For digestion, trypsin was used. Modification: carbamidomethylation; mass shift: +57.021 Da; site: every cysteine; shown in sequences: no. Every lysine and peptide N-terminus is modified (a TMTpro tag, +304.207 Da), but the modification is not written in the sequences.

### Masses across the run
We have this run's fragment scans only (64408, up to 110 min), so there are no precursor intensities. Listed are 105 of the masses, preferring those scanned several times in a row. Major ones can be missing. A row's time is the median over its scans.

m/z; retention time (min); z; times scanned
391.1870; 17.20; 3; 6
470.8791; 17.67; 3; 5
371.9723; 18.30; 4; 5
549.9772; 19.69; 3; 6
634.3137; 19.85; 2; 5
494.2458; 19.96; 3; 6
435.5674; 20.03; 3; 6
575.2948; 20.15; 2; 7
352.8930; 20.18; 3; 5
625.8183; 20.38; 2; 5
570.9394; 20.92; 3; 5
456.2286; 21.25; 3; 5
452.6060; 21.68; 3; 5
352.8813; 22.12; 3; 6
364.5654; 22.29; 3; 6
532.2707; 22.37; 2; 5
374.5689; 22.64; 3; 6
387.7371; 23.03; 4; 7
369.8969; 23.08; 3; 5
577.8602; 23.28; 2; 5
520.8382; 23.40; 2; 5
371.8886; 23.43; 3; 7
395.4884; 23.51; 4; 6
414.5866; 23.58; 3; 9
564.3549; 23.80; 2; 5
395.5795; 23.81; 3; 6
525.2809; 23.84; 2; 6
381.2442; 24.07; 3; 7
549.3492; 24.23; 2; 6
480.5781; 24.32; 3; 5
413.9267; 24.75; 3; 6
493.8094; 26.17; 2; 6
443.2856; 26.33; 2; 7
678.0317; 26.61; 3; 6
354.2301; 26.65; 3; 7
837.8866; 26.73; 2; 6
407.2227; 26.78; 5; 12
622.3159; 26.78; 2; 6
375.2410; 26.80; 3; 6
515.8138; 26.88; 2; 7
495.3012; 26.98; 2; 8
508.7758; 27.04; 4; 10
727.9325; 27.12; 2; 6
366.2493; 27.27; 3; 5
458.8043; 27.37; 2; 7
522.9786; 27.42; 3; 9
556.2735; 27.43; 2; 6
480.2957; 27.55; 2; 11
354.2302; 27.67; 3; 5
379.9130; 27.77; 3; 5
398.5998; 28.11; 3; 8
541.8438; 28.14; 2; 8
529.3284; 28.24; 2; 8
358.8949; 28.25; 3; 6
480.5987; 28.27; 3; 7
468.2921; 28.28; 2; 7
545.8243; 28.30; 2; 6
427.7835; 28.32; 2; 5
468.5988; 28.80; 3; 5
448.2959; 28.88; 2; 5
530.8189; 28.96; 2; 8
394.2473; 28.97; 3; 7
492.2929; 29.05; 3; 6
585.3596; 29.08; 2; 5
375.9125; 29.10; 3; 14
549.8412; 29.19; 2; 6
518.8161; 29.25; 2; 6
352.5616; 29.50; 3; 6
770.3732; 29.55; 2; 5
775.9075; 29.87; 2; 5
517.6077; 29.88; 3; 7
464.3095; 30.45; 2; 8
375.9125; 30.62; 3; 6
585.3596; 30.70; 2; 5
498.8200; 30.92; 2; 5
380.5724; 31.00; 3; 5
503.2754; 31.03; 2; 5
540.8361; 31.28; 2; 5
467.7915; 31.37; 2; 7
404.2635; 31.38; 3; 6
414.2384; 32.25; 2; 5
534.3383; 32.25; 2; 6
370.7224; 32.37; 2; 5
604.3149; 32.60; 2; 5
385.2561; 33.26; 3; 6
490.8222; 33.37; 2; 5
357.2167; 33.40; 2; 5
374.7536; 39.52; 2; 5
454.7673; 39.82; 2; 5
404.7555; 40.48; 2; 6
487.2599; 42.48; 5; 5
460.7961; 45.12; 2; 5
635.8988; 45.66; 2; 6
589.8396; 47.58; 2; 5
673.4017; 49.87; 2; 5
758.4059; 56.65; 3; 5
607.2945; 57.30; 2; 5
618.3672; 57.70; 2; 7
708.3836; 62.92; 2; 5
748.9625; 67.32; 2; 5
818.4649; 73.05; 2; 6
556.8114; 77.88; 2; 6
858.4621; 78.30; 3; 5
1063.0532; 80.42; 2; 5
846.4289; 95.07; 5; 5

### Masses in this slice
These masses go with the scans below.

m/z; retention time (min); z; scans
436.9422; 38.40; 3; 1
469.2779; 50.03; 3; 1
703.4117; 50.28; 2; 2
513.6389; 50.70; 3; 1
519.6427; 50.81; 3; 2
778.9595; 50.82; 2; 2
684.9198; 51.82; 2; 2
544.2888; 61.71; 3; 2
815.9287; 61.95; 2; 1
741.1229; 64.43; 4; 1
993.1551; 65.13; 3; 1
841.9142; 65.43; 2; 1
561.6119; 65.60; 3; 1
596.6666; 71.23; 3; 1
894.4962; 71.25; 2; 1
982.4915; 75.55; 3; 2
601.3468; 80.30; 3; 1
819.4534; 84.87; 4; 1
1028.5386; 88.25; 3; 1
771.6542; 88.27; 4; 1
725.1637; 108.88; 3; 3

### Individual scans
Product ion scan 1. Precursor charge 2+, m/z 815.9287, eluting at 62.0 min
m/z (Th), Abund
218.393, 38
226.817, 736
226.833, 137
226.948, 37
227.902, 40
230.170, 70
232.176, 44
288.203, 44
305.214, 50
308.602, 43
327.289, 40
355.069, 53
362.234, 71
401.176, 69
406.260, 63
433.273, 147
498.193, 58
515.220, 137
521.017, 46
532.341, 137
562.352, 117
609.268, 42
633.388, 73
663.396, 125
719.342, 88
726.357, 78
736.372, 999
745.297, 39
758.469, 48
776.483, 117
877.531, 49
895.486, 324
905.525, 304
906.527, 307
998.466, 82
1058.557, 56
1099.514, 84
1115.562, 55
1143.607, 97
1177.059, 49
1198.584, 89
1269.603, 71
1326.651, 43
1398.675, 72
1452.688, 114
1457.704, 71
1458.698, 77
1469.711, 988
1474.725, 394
Assignment: GAVTFDYGNNLR, very strong, 99%
Interpreted peaks: 288.20 (y2), 305.21 (tag ion), 362.23 (b1), 433.27 (b2), 532.34 (b3), 633.39 (b4), 719.34 (y6-NH3), 736.37 (y6), 895.49 (b6), 998.47 (y8), 1099.51 (y9), 1115.56 (b8), 1198.58 (y10)

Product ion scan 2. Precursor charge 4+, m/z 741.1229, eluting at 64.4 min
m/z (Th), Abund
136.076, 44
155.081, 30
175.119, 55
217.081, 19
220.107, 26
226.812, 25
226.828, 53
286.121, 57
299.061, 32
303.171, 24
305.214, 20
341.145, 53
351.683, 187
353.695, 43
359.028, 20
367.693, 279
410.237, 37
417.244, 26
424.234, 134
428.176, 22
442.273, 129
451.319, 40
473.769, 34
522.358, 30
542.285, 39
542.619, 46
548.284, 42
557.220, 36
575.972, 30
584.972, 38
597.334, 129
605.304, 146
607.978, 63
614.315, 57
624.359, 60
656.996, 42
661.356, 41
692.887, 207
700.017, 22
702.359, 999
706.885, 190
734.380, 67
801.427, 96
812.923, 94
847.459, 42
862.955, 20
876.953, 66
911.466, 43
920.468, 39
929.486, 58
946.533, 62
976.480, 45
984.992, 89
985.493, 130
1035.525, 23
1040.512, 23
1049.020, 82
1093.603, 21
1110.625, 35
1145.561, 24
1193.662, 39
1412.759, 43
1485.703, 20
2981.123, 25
Assignment: HYEIVFM[+15.9949]VHPDQSEQVPGMIER, strong, 90%
Interpreted peaks: 136.08 (imm(Y)), 155.08 (int(PG)), 175.12 (y1), 217.08 (int(SE)), 286.12 (int(PGM)), 303.17 (b2++), 305.21 (tag ion), 341.15 (int(PDQ)), 351.68 (y6++), 367.69 (b3++), 417.24 (y3), 424.23 (b4++), 428.18 (int(PDQS)), 442.27 (b1), 473.77 (b5++), 548.28 (y4), 557.22 (int(PDQSE)), 605.30 (y5), 661.36 (b8-H2O++), 702.36 (y6), 734.38 (b3), 801.43 (y7), 847.46 (b4), 929.49 (y8), 946.53 (b5), 1040.51 (y9-H2O), 1093.60 (b6), 1145.56 (y10), 1412.76 (b9-CH4SO), 1485.70 (y13)

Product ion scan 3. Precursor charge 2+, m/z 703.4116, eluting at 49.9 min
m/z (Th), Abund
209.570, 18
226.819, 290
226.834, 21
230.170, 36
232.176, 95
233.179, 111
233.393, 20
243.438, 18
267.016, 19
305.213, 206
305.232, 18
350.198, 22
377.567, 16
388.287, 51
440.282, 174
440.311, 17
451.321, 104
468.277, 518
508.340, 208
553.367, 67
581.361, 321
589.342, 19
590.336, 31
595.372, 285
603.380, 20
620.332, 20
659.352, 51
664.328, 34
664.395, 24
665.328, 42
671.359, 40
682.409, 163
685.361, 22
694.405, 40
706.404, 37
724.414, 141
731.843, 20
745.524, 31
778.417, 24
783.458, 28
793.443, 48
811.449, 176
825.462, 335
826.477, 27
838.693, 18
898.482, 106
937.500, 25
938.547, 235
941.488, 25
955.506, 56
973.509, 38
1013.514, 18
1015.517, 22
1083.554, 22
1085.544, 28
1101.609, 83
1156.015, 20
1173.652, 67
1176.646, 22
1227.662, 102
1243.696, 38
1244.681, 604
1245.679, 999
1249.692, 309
Assignment: TIYESGK, strong, 90%
Interpreted peaks: 305.21 (tag ion), 451.32 (y1), 508.34 (y2), 595.37 (y3), 664.40 (b3-H2O), 682.41 (b3), 694.41 (precursor-H2O++), 706.40 (y4-H2O), 724.41 (y4), 783.46 (a4), 793.44 (b4-H2O), 811.45 (b4), 898.48 (b5), 937.50 (b6-H2O), 955.51 (b6)

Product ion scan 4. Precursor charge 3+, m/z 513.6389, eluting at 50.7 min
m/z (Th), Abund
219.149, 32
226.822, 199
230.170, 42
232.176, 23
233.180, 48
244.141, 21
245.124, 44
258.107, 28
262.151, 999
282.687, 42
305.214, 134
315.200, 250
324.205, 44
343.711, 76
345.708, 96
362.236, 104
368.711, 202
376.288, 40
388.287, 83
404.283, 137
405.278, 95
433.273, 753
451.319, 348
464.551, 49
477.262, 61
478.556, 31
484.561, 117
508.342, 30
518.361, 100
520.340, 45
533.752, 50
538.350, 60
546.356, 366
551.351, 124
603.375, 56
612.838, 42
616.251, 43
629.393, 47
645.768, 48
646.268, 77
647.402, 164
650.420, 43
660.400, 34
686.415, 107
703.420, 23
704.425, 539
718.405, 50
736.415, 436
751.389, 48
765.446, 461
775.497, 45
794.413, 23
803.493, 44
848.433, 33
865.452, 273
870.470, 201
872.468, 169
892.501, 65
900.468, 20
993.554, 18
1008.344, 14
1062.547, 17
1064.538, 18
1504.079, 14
Assignment: GAITGVDT[-18.0106]SK, moderate, 75% / GAITGVD[-18.0106]TSK, very weak, 10% / GAITGVDTS[-18.0106]K, very weak, 5%
The doubt is over which residue is modified.
Interpreted peaks (top candidate): 305.21 (tag ion), 362.24 (b1), 368.71 (y4++), 405.28 (a2), 433.27 (b2), 451.32 (y1), 518.36 (a3), 520.34 (y2-H2O), 538.35 (y2), 546.36 (b3), 603.38 (y3-H2O), 629.39 (b4-H2O), 647.40 (b4), 686.42 (b5-H2O), 704.43 (b5), 718.41 (y4-H2O), 736.42 (y4), 775.50 (a6), 803.49 (b6), 892.50 (y6), 993.55 (y7)

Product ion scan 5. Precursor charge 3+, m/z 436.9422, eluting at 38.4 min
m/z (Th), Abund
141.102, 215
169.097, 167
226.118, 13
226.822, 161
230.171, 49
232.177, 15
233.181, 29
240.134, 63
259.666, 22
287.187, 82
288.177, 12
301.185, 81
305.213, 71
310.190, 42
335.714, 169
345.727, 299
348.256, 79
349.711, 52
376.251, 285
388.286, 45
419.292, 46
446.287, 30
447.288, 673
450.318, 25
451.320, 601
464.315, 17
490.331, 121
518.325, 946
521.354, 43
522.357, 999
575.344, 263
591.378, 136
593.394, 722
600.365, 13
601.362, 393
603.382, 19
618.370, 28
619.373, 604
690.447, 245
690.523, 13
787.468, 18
Assignment: AAATPAAK, very strong, 99%
Interpreted peaks: 141.10 (int(PA-CO)), 169.10 (int(PA)), 240.13 (int(PAA)), 305.21 (tag ion), 345.73 (y4++), 348.26 (a1), 376.25 (b1), 419.29 (a2), 447.29 (b2), 451.32 (y1), 490.33 (a3), 518.33 (b3), 522.36 (y2), 591.38 (a4), 593.39 (y3), 601.36 (b4-H2O), 619.37 (b4), 690.45 (y4), 787.47 (b6)

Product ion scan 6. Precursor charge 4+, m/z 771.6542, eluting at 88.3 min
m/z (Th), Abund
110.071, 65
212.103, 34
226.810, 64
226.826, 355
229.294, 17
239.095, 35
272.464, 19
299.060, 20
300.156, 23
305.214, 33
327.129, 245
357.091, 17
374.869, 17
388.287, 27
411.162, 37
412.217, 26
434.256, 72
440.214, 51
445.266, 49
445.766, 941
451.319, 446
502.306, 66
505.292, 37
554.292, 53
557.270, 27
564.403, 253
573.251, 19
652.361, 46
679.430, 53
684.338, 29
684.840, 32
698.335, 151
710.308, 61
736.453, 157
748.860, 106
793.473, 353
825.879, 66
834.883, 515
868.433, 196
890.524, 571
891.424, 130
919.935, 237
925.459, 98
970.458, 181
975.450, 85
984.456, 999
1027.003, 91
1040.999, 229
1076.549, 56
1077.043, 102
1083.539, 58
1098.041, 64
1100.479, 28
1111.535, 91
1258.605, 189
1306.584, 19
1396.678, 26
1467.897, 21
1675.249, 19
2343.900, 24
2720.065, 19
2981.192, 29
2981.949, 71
Assignment: EAFTDGWFHTGDIGEILPGGDLK, very strong, 99%
Interpreted peaks: 110.07 (imm(H)), 212.10 (int(PGG)), 300.16 (int(IGE)), 305.21 (tag ion), 327.13 (int(PGGD)), 411.16 (int(HTGD)), 434.26 (b1), 440.21 (int(PGGDL)), 445.77 (y6++), 451.32 (y1), 502.31 (y7++), 505.29 (b2), 564.40 (y2), 652.36 (b3), 679.43 (y3), 698.34 (b9++), 736.45 (y4), 748.86 (b10++), 793.47 (y5), 825.88 (b12-H2O++), 834.88 (b12++), 868.43 (b5), 890.52 (y6), 891.42 (b13++), 919.94 (b14++), 925.46 (b6), 975.45 (b15-H2O++), 984.46 (b15++), 1041.00 (b16++), 1083.54 (a7), 1111.54 (b7), 1258.61 (b8)

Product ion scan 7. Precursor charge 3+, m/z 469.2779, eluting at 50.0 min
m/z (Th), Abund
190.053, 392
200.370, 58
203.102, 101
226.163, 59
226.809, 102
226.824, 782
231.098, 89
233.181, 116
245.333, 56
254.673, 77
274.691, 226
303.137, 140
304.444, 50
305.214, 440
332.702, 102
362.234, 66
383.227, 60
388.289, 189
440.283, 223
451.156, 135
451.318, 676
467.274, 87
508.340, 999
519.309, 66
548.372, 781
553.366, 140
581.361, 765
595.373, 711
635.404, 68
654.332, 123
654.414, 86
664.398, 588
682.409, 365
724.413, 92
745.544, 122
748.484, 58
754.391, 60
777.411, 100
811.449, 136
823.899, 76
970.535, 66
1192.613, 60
The same neutral mass as scan 3, at another charge and at about the same time. Recurring here: scan 3's b3, b4, y1, y2, y3 and y4.
Assignment: TIYESGK, strong, 90%
Interpreted peaks: 226.16 (y1++), 254.67 (y2++), 305.21 (tag ion), 451.32 (y1), 508.34 (y2), 595.37 (y3), 654.41 (a3), 664.40 (b3-H2O), 682.41 (b3), 724.41 (y4), 811.45 (b4)

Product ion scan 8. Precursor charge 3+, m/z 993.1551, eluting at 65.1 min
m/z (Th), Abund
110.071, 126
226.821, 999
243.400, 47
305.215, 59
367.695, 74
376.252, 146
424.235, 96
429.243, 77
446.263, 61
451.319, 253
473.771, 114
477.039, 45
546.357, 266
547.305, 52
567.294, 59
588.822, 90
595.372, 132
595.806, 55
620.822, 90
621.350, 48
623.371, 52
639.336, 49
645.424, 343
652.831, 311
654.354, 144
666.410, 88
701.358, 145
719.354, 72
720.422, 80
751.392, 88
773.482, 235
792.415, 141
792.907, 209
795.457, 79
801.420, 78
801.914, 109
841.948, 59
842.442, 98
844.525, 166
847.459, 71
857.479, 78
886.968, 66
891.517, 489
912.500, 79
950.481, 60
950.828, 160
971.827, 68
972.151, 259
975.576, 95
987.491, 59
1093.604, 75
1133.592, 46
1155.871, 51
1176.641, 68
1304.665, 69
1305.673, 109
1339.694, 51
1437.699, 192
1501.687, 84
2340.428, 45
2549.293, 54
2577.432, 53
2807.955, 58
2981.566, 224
Compared with scan 2, this peptide measures about 15.98 Da heavier. The peaks in common include scan 2's b3++, b4, b4++, b5++ and b6. Shifted by that mass: that scan's y13 to 1501.69.
Assignment: HYEIVFM[+15.9949]VHPDQSEQVPGM[+15.9949]IER, strong, 90%
Interpreted peaks: 110.07 (imm(H)), 305.22 (tag ion), 367.70 (b3++), 424.24 (b4++), 473.77 (b5++), 547.31 (b6++), 620.82 (b7++), 654.35 (y6-CH4SO), 847.46 (b4), 971.83 (precursor-CH4SO+++), 987.49 (precursor-NH3+++), 1093.60 (b6), 1176.64 (b7-CH4SO), 1339.69 (b8), 1437.70 (y13-CH4SO), 1501.69 (y13)

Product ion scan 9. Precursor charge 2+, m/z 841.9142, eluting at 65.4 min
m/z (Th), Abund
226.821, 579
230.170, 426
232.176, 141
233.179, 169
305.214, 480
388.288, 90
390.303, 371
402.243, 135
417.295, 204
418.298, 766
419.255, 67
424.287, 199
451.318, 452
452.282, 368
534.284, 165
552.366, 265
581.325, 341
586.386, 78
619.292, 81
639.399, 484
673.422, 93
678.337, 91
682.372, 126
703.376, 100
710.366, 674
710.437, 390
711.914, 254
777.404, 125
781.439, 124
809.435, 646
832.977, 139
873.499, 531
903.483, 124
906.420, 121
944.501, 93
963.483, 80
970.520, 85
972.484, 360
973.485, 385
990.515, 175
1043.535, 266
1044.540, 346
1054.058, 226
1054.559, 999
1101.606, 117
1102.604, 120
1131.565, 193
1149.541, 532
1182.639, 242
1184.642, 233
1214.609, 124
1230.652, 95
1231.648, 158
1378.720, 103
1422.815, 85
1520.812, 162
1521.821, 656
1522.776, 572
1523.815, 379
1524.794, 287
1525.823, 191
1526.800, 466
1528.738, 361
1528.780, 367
Assignment: NDGSVWTWGSGGR, strong, 90%
Interpreted peaks: 305.21 (tag ion), 419.26 (b1), 534.28 (b2), 619.29 (y6), 678.34 (b4), 777.40 (b5), 906.42 (y8), 963.48 (b6), 1149.54 (y11)
Another precursor seems to contribute: FEEVYASTK (2+, m/z 841.47): 451.32 (y1), 552.37 (y2), 581.33 (b2), 639.40 (y3), 710.37 (b3), 710.44 (y4), 809.44 (b4), 873.50 (y5), 1043.54 (b6), 1101.61 (y7), 1230.65 (y8)

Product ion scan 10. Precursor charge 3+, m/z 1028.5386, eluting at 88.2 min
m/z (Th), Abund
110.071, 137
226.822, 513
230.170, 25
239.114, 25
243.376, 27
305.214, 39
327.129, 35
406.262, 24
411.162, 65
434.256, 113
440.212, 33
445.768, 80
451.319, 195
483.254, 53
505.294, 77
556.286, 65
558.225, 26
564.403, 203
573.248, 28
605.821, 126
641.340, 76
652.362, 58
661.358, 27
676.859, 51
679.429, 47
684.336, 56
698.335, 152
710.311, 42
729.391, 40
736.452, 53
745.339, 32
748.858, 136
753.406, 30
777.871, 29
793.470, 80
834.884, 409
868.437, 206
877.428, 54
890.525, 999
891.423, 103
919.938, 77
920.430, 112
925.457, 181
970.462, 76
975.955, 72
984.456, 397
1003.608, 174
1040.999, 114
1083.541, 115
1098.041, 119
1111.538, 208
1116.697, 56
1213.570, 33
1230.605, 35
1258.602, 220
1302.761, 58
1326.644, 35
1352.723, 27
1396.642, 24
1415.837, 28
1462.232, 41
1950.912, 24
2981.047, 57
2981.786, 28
The same neutral mass as scan 6, at another charge and at about the same time. Recurring here: scan 6's b16++, y1, y2, y3, y4, y5, y6 and y6++.
Assignment: EAFTDGWFHTGDIGEILPGGDLK, very strong, 99%
Interpreted peaks: 110.07 (imm(H)), 239.11 (int(HT)), 305.21 (tag ion), 327.13 (int(PGGD)), 406.26 (a1), 411.16 (int(HTGD)), 434.26 (b1), 440.21 (int(PGGDL)), 445.77 (y6++), 451.32 (y1), 505.29 (b2), 564.40 (y2), 652.36 (b3), 679.43 (y3), 698.34 (b9++), 736.45 (y4), 748.86 (b10++), 753.41 (b4), 793.47 (y5), 834.88 (b12++), 868.44 (b5), 890.53 (y6), 891.42 (b13++), 919.94 (b14++), 925.46 (b6), 984.46 (b15++), 1003.61 (y7), 1041.00 (b16++), 1083.54 (a7), 1111.54 (b7), 1116.70 (y8), 1230.61 (a8), 1258.60 (b8), 1302.76 (y10), 1415.84 (y11)

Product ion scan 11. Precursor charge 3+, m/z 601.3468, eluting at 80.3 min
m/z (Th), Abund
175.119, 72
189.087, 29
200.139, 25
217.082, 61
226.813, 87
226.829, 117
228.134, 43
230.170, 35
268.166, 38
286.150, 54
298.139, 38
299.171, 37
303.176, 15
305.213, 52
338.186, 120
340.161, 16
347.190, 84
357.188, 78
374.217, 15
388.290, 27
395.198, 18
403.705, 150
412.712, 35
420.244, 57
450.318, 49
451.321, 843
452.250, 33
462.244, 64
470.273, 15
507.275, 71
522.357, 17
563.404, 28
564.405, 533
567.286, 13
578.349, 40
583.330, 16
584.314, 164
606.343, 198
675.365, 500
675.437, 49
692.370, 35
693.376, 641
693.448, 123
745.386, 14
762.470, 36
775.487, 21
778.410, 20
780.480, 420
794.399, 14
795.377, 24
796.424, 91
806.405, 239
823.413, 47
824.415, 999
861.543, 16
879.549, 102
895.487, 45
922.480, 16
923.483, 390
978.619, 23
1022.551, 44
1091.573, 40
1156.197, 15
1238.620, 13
Assignment: DSVSMVVSELK, very strong, 99%
Interpreted peaks: 189.09 (int(SE-CO)), 217.08 (int(SE)), 305.21 (tag ion), 420.24 (b1), 451.32 (y1), 507.28 (b2), 564.41 (y2), 578.35 (a3), 606.34 (b3), 675.37 (b4-H2O), 675.44 (y3-H2O), 693.38 (b4), 693.45 (y3), 762.47 (y4-H2O), 780.48 (y4), 796.42 (a5), 806.41 (b5-H2O), 824.42 (b5), 861.54 (y5-H2O), 879.55 (y5), 895.49 (a6), 923.48 (b6), 978.62 (y6), 1022.55 (b7), 1091.57 (b8-H2O), 1238.62 (b9)

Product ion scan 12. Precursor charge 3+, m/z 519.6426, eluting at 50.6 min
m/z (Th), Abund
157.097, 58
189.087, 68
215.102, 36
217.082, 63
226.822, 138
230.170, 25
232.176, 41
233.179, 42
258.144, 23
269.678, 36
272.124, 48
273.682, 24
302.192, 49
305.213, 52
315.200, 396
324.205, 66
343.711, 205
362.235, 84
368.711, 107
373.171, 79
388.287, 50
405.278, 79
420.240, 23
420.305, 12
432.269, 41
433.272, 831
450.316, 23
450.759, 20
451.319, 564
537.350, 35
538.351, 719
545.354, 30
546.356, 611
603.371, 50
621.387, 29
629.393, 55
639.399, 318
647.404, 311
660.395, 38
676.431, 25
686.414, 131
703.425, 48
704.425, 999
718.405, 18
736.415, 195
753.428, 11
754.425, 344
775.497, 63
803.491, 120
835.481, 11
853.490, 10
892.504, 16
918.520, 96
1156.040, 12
Assignment: GAITGVDTSK, very strong, 99%
Interpreted peaks: 157.10 (int(GV)), 189.09 (int(TS)), 215.10 (int(VD)), 217.08 (int(DT)), 258.14 (int(TGV)), 269.68 (y2++), 272.12 (int(GVD)), 305.21 (tag ion), 362.24 (b1), 368.71 (y4-H2O++), 373.17 (int(TGVD)), 405.28 (a2), 433.27 (b2), 451.32 (y1), 538.35 (y2), 546.36 (b3), 621.39 (y3-H2O), 629.39 (b4-H2O), 639.40 (y3), 647.40 (b4), 676.43 (a5), 686.41 (b5-H2O), 704.43 (b5), 736.42 (y4-H2O), 754.43 (y4), 775.50 (a6), 803.49 (b6), 835.48 (y5-H2O), 853.49 (y5), 892.50 (y6-H2O), 918.52 (b7)

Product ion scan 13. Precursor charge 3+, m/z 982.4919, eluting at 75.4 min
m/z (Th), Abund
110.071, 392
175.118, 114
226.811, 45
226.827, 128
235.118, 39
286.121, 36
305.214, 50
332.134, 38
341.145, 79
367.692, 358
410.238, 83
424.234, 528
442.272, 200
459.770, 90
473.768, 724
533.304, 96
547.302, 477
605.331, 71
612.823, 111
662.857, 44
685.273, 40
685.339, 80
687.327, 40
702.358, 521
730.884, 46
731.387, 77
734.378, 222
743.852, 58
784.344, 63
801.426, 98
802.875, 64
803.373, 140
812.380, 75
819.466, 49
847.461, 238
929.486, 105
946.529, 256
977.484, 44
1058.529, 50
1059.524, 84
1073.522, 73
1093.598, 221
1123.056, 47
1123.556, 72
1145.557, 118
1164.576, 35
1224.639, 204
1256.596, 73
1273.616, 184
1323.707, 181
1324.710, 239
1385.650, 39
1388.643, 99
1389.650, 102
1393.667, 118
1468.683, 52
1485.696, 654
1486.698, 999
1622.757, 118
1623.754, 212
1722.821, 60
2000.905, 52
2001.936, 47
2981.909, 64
Against scan 2, the neutral mass is about 16.01 Da lighter. The peaks in common include scan 2's b5++, b6, y1, y6, y7, y8, y10 and y13.
Assignment: HYEIVFMVHPDQSEQVPGMIER, very strong, 99%
Interpreted peaks: 110.07 (imm(H)), 175.12 (y1), 235.12 (int(HP)), 286.12 (int(PGM)), 305.21 (tag ion), 341.15 (int(PDQ)), 367.69 (b3++), 424.23 (b4++), 442.27 (b1), 473.77 (b5++), 547.30 (b6++), 605.33 (b2), 612.82 (b7++), 685.27 (int(PDQSEQ)), 685.34 (y6-NH3), 702.36 (y6), 730.88 (b9++), 731.39 (b9++ isotope), 734.38 (b3), 801.43 (y7), 802.88 (y14-H2O++), 803.37 (y14-NH3++), 819.47 (a4), 847.46 (b4), 929.49 (y8), 946.53 (b5), 1058.53 (y9), 1093.60 (b6), 1145.56 (y10), 1224.64 (b7), 1256.60 (y11-NH3), 1273.62 (y11), 1323.71 (b8), 1324.71 (b8 isotope), 1388.64 (y12), 1389.65 (y12 isotope), 1485.70 (y13), 1486.70 (y13 isotope), 1622.76 (y14), 1623.75 (y14 isotope)

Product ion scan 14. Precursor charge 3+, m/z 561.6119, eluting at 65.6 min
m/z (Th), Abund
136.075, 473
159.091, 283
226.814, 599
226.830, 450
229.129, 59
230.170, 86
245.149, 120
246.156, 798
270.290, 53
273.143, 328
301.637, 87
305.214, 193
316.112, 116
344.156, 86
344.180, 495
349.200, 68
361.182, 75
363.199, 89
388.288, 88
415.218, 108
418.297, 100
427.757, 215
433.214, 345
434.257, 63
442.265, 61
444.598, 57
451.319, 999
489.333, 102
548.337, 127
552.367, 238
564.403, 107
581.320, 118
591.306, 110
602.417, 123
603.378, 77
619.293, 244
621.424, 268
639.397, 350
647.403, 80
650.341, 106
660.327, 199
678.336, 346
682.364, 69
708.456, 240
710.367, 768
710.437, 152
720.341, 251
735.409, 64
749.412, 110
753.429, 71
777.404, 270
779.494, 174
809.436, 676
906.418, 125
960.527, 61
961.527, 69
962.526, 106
Same neutral mass as scan 9, in a different charge state and at about the same time. Recurring here: that scan's b4, b5, y6 and y8.
Assignment: NDGSVWTWGSGGR, very strong, 99%
Interpreted peaks: 159.09 (imm(W)), 301.64 (y6-NH3++), 305.21 (tag ion), 433.21 (y5), 591.31 (b3), 619.29 (y6), 650.34 (a4), 660.33 (b4-H2O), 678.34 (b4), 720.34 (y7), 749.41 (a5), 777.40 (b5), 906.42 (y8)

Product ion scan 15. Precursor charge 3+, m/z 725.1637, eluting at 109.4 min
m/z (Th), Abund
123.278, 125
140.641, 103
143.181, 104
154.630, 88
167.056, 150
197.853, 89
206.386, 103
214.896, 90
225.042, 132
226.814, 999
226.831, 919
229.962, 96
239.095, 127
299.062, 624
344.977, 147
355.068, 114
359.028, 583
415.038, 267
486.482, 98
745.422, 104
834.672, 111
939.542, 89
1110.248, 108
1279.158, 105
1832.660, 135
Assignment: no reliable match

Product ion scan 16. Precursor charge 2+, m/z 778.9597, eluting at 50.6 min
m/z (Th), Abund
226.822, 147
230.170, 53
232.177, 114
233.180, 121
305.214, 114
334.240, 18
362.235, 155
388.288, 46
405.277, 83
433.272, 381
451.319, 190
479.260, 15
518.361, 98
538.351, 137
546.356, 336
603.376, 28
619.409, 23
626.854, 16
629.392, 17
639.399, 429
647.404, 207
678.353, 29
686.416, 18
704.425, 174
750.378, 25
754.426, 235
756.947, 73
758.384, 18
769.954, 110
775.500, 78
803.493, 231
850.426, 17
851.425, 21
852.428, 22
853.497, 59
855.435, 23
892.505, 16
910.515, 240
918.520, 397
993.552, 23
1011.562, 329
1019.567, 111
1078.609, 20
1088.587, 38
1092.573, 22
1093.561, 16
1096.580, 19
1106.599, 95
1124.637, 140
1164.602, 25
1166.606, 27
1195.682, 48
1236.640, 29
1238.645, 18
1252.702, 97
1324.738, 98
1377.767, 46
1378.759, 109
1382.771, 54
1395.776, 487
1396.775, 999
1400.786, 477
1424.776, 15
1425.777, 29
The same neutral mass as scan 12, at another charge and at about the same time. Recurring here: scan 12's b5, b6, b7, y1, y2, y3, y4 and y5.
Assignment: GAITGVDTSK, very strong, 99%
Interpreted peaks: 305.21 (tag ion), 334.24 (a1), 362.24 (b1), 405.28 (a2), 433.27 (b2), 451.32 (y1), 518.36 (a3), 538.35 (y2), 546.36 (b3), 619.41 (a4), 629.39 (b4-H2O), 639.40 (y3), 647.40 (b4), 686.42 (b5-H2O), 704.43 (b5), 754.43 (y4), 769.95 (precursor-H2O++), 775.50 (a6), 803.49 (b6), 853.50 (y5), 892.51 (y6-H2O), 910.52 (y6), 918.52 (b7), 993.55 (y7-H2O), 1011.56 (y7), 1019.57 (b8), 1078.61 (a9), 1088.59 (b9-H2O), 1106.60 (b9), 1124.64 (y8), 1195.68 (y9)

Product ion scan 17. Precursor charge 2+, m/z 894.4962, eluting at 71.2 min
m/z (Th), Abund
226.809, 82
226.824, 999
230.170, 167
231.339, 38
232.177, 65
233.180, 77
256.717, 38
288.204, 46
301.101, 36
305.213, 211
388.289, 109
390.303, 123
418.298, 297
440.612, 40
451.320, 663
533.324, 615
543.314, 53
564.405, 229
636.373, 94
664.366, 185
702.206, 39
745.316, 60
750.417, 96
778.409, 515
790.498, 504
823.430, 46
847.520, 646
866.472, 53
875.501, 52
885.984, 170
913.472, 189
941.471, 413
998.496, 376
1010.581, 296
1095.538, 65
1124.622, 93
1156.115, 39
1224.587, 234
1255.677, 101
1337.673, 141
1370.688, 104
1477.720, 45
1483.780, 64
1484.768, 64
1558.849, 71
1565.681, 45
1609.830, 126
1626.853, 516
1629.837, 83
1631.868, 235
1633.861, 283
Assignment: LDMNYGPEIK, very strong, 99%
Interpreted peaks: 305.21 (tag ion), 390.30 (a1), 418.30 (b1), 451.32 (y1), 533.32 (b2), 564.41 (y2), 636.37 (a3), 664.37 (b3), 750.42 (a4), 778.41 (b4), 790.50 (y4), 847.52 (y5), 885.98 (precursor-NH3++), 913.47 (a5), 941.47 (b5), 998.50 (b6), 1010.58 (y6), 1095.54 (b7), 1124.62 (y7), 1224.59 (b8), 1255.68 (y8), 1337.67 (b9), 1370.69 (y9)

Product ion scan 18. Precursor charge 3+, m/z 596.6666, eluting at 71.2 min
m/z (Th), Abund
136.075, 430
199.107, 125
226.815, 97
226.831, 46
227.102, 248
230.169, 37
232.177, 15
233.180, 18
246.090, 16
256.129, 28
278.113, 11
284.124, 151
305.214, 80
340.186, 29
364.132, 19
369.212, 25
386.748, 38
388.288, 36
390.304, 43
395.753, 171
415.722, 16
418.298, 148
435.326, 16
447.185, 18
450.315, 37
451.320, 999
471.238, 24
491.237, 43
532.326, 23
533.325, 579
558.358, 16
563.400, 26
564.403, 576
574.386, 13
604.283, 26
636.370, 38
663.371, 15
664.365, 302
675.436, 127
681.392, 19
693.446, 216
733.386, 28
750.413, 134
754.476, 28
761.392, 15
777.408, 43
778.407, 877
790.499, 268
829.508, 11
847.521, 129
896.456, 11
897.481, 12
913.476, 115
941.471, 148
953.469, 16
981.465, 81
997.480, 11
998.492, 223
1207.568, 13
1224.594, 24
Same neutral mass as scan 17, in a different charge state and at about the same time. Shared peaks include that scan's b4, b5, b6, b8, y1, y2, y4 and y5.
Assignment: LDMNYGPEIK, very strong, 99%
Interpreted peaks: 136.08 (imm(Y)), 199.11 (int(PE-CO)), 227.10 (int(PE)), 246.09 (int(MN)), 278.11 (int(NY)), 284.12 (int(GPE)), 305.21 (tag ion), 340.19 (int(PEI)), 386.75 (y4-H2O++), 390.30 (a1), 395.75 (y4++), 418.30 (b1), 447.19 (int(YGPE)), 451.32 (y1), 533.33 (b2), 564.40 (y2), 636.37 (a3), 664.37 (b3), 675.44 (y3-H2O), 693.45 (y3), 750.41 (a4), 778.41 (b4), 790.50 (y4), 829.51 (y5-H2O), 847.52 (y5), 913.48 (a5), 941.47 (b5), 981.47 (b6-NH3), 998.49 (b6), 1207.57 (b8-NH3), 1224.59 (b8)

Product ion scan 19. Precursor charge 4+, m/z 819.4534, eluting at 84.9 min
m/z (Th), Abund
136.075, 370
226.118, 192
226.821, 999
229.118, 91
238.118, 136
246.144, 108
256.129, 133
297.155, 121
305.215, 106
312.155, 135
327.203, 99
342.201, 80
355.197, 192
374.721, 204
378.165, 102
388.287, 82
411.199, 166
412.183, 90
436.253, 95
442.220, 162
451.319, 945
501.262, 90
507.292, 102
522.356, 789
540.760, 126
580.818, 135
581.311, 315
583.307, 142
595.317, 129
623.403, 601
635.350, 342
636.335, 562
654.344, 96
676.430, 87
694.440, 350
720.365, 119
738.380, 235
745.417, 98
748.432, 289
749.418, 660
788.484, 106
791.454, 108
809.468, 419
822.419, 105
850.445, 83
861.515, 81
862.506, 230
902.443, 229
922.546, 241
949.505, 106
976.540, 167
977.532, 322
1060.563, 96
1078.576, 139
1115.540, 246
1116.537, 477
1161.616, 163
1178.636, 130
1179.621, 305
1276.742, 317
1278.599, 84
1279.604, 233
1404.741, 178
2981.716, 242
Assignment: MAQ[+0.9840]ILDTTPQPAQNIAPSAVIDATAK, strong, 90%
Interpreted peaks: 226.12 (int(PQ)), 229.12 (int(LD)), 238.12 (int(APS-H2O)), 256.13 (int(APS)), 297.16 (int(QPA)), 305.22 (tag ion), 342.20 (int(ILD)), 355.20 (int(PSAV)), 411.20 (int(PAQN)), 436.25 (b1), 451.32 (y1), 507.29 (b2), 522.36 (y2), 583.31 (int(PSAVID)), 595.32 (int(PAQNIA)), 623.40 (y3), 636.34 (b3), 676.43 (y4-H2O), 694.44 (y4), 749.42 (b4), 791.45 (y5-H2O), 809.47 (y5), 862.51 (b5), 922.55 (y6), 977.53 (b6), 1060.56 (b7-H2O), 1078.58 (b7), 1161.62 (b8-H2O), 1179.62 (b8), 1276.74 (y10), 1404.74 (b10)

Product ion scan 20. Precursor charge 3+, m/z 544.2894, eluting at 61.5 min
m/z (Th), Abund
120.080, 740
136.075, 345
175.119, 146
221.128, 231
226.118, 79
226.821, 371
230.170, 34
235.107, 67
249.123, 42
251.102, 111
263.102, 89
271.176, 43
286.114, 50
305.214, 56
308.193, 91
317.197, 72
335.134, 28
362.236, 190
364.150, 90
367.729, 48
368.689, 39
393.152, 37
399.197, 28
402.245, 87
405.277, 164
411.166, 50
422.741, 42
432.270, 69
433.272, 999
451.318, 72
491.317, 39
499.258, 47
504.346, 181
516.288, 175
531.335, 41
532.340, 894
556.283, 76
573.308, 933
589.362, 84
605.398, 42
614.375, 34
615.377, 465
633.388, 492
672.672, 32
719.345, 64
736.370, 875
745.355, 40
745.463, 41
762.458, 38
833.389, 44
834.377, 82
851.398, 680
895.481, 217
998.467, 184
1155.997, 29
The same neutral mass as scan 1, in a different charge state and at about the same time. Shared peaks include that scan's b1, b2, b3, b4, b6, y6 and y8.
Assignment: GAVTFDYGNNLR, very strong, 99%
Interpreted peaks: 120.08 (imm(F)), 136.08 (imm(Y)), 175.12 (y1), 221.13 (int(TF-CO)), 235.11 (int(FD-CO)), 249.12 (int(TF)), 263.10 (int(FD)), 271.18 (y2-NH3), 286.11 (int(GNN)), 305.21 (tag ion), 335.13 (int(YGN)), 362.24 (b1), 364.15 (int(TFD)), 368.69 (y6++), 399.20 (int(GNNL)), 402.25 (y3), 405.28 (a2), 433.27 (b2), 499.26 (y4-NH3), 504.35 (a3), 516.29 (y4), 532.34 (b3), 556.28 (y5-NH3), 573.31 (y5), 615.38 (b4-H2O), 633.39 (b4), 719.35 (y6-NH3), 736.37 (y6), 833.39 (y7-H2O), 834.38 (y7-NH3), 851.40 (y7), 895.48 (b6), 998.47 (y8)

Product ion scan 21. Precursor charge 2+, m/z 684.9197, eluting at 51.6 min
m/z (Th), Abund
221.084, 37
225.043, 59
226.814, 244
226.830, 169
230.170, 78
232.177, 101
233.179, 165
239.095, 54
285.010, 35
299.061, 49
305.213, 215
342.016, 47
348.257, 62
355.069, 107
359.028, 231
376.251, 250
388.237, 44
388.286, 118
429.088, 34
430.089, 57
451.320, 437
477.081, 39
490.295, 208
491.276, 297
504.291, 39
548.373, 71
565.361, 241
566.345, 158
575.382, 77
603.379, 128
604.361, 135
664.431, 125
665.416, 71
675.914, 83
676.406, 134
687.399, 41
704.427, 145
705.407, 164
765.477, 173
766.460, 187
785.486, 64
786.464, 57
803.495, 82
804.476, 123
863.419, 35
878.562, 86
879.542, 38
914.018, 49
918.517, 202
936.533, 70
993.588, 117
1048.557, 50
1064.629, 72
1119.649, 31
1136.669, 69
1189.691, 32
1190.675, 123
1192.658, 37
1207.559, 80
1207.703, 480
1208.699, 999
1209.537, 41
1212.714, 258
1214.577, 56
Assignment: AN[+0.9840]ITVNK, strong, 85% / ANITVN[+0.9840]K, very weak, 10%
The doubt is over which residue is modified.
Interpreted peaks (top candidate): 305.21 (tag ion), 348.26 (a1), 376.25 (b1), 451.32 (y1), 491.28 (b2), 565.36 (y2), 604.36 (b3), 664.43 (y3), 675.91 (precursor-H2O++), 676.41 (precursor-NH3++), 687.40 (b4-H2O), 705.41 (b4), 765.48 (y4), 786.46 (b5-H2O), 804.48 (b5), 878.56 (y5), 918.52 (b6), 993.59 (y6)

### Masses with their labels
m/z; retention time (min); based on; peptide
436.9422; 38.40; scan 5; AAATPAAK
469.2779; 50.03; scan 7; TIYESGK
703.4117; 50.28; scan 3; TIYESGK
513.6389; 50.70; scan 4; GAITGVDT[-18.0106]SK (site uncertain)
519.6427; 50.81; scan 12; GAITGVDTSK
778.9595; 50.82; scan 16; GAITGVDTSK
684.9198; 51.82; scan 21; AN[+0.9840]ITVNK (site uncertain)
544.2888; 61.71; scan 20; GAVTFDYGNNLR
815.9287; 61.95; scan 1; GAVTFDYGNNLR
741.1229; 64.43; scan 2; HYEIVFM[+15.9949]VHPDQSEQVPGMIER
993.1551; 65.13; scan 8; HYEIVFM[+15.9949]VHPDQSEQVPGM[+15.9949]IER
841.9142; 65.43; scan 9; NDGSVWTWGSGGR
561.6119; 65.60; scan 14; NDGSVWTWGSGGR
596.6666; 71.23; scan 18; LDMNYGPEIK
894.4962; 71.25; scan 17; LDMNYGPEIK
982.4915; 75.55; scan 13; HYEIVFMVHPDQSEQVPGMIER
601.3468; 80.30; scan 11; DSVSMVVSELK
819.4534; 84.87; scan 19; MAQ[+0.9840]ILDTTPQPAQNIAPSAVIDATAK
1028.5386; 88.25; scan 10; EAFTDGWFHTGDIGEILPGGDLK
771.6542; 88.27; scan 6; EAFTDGWFHTGDIGEILPGGDLK
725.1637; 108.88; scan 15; unlabelled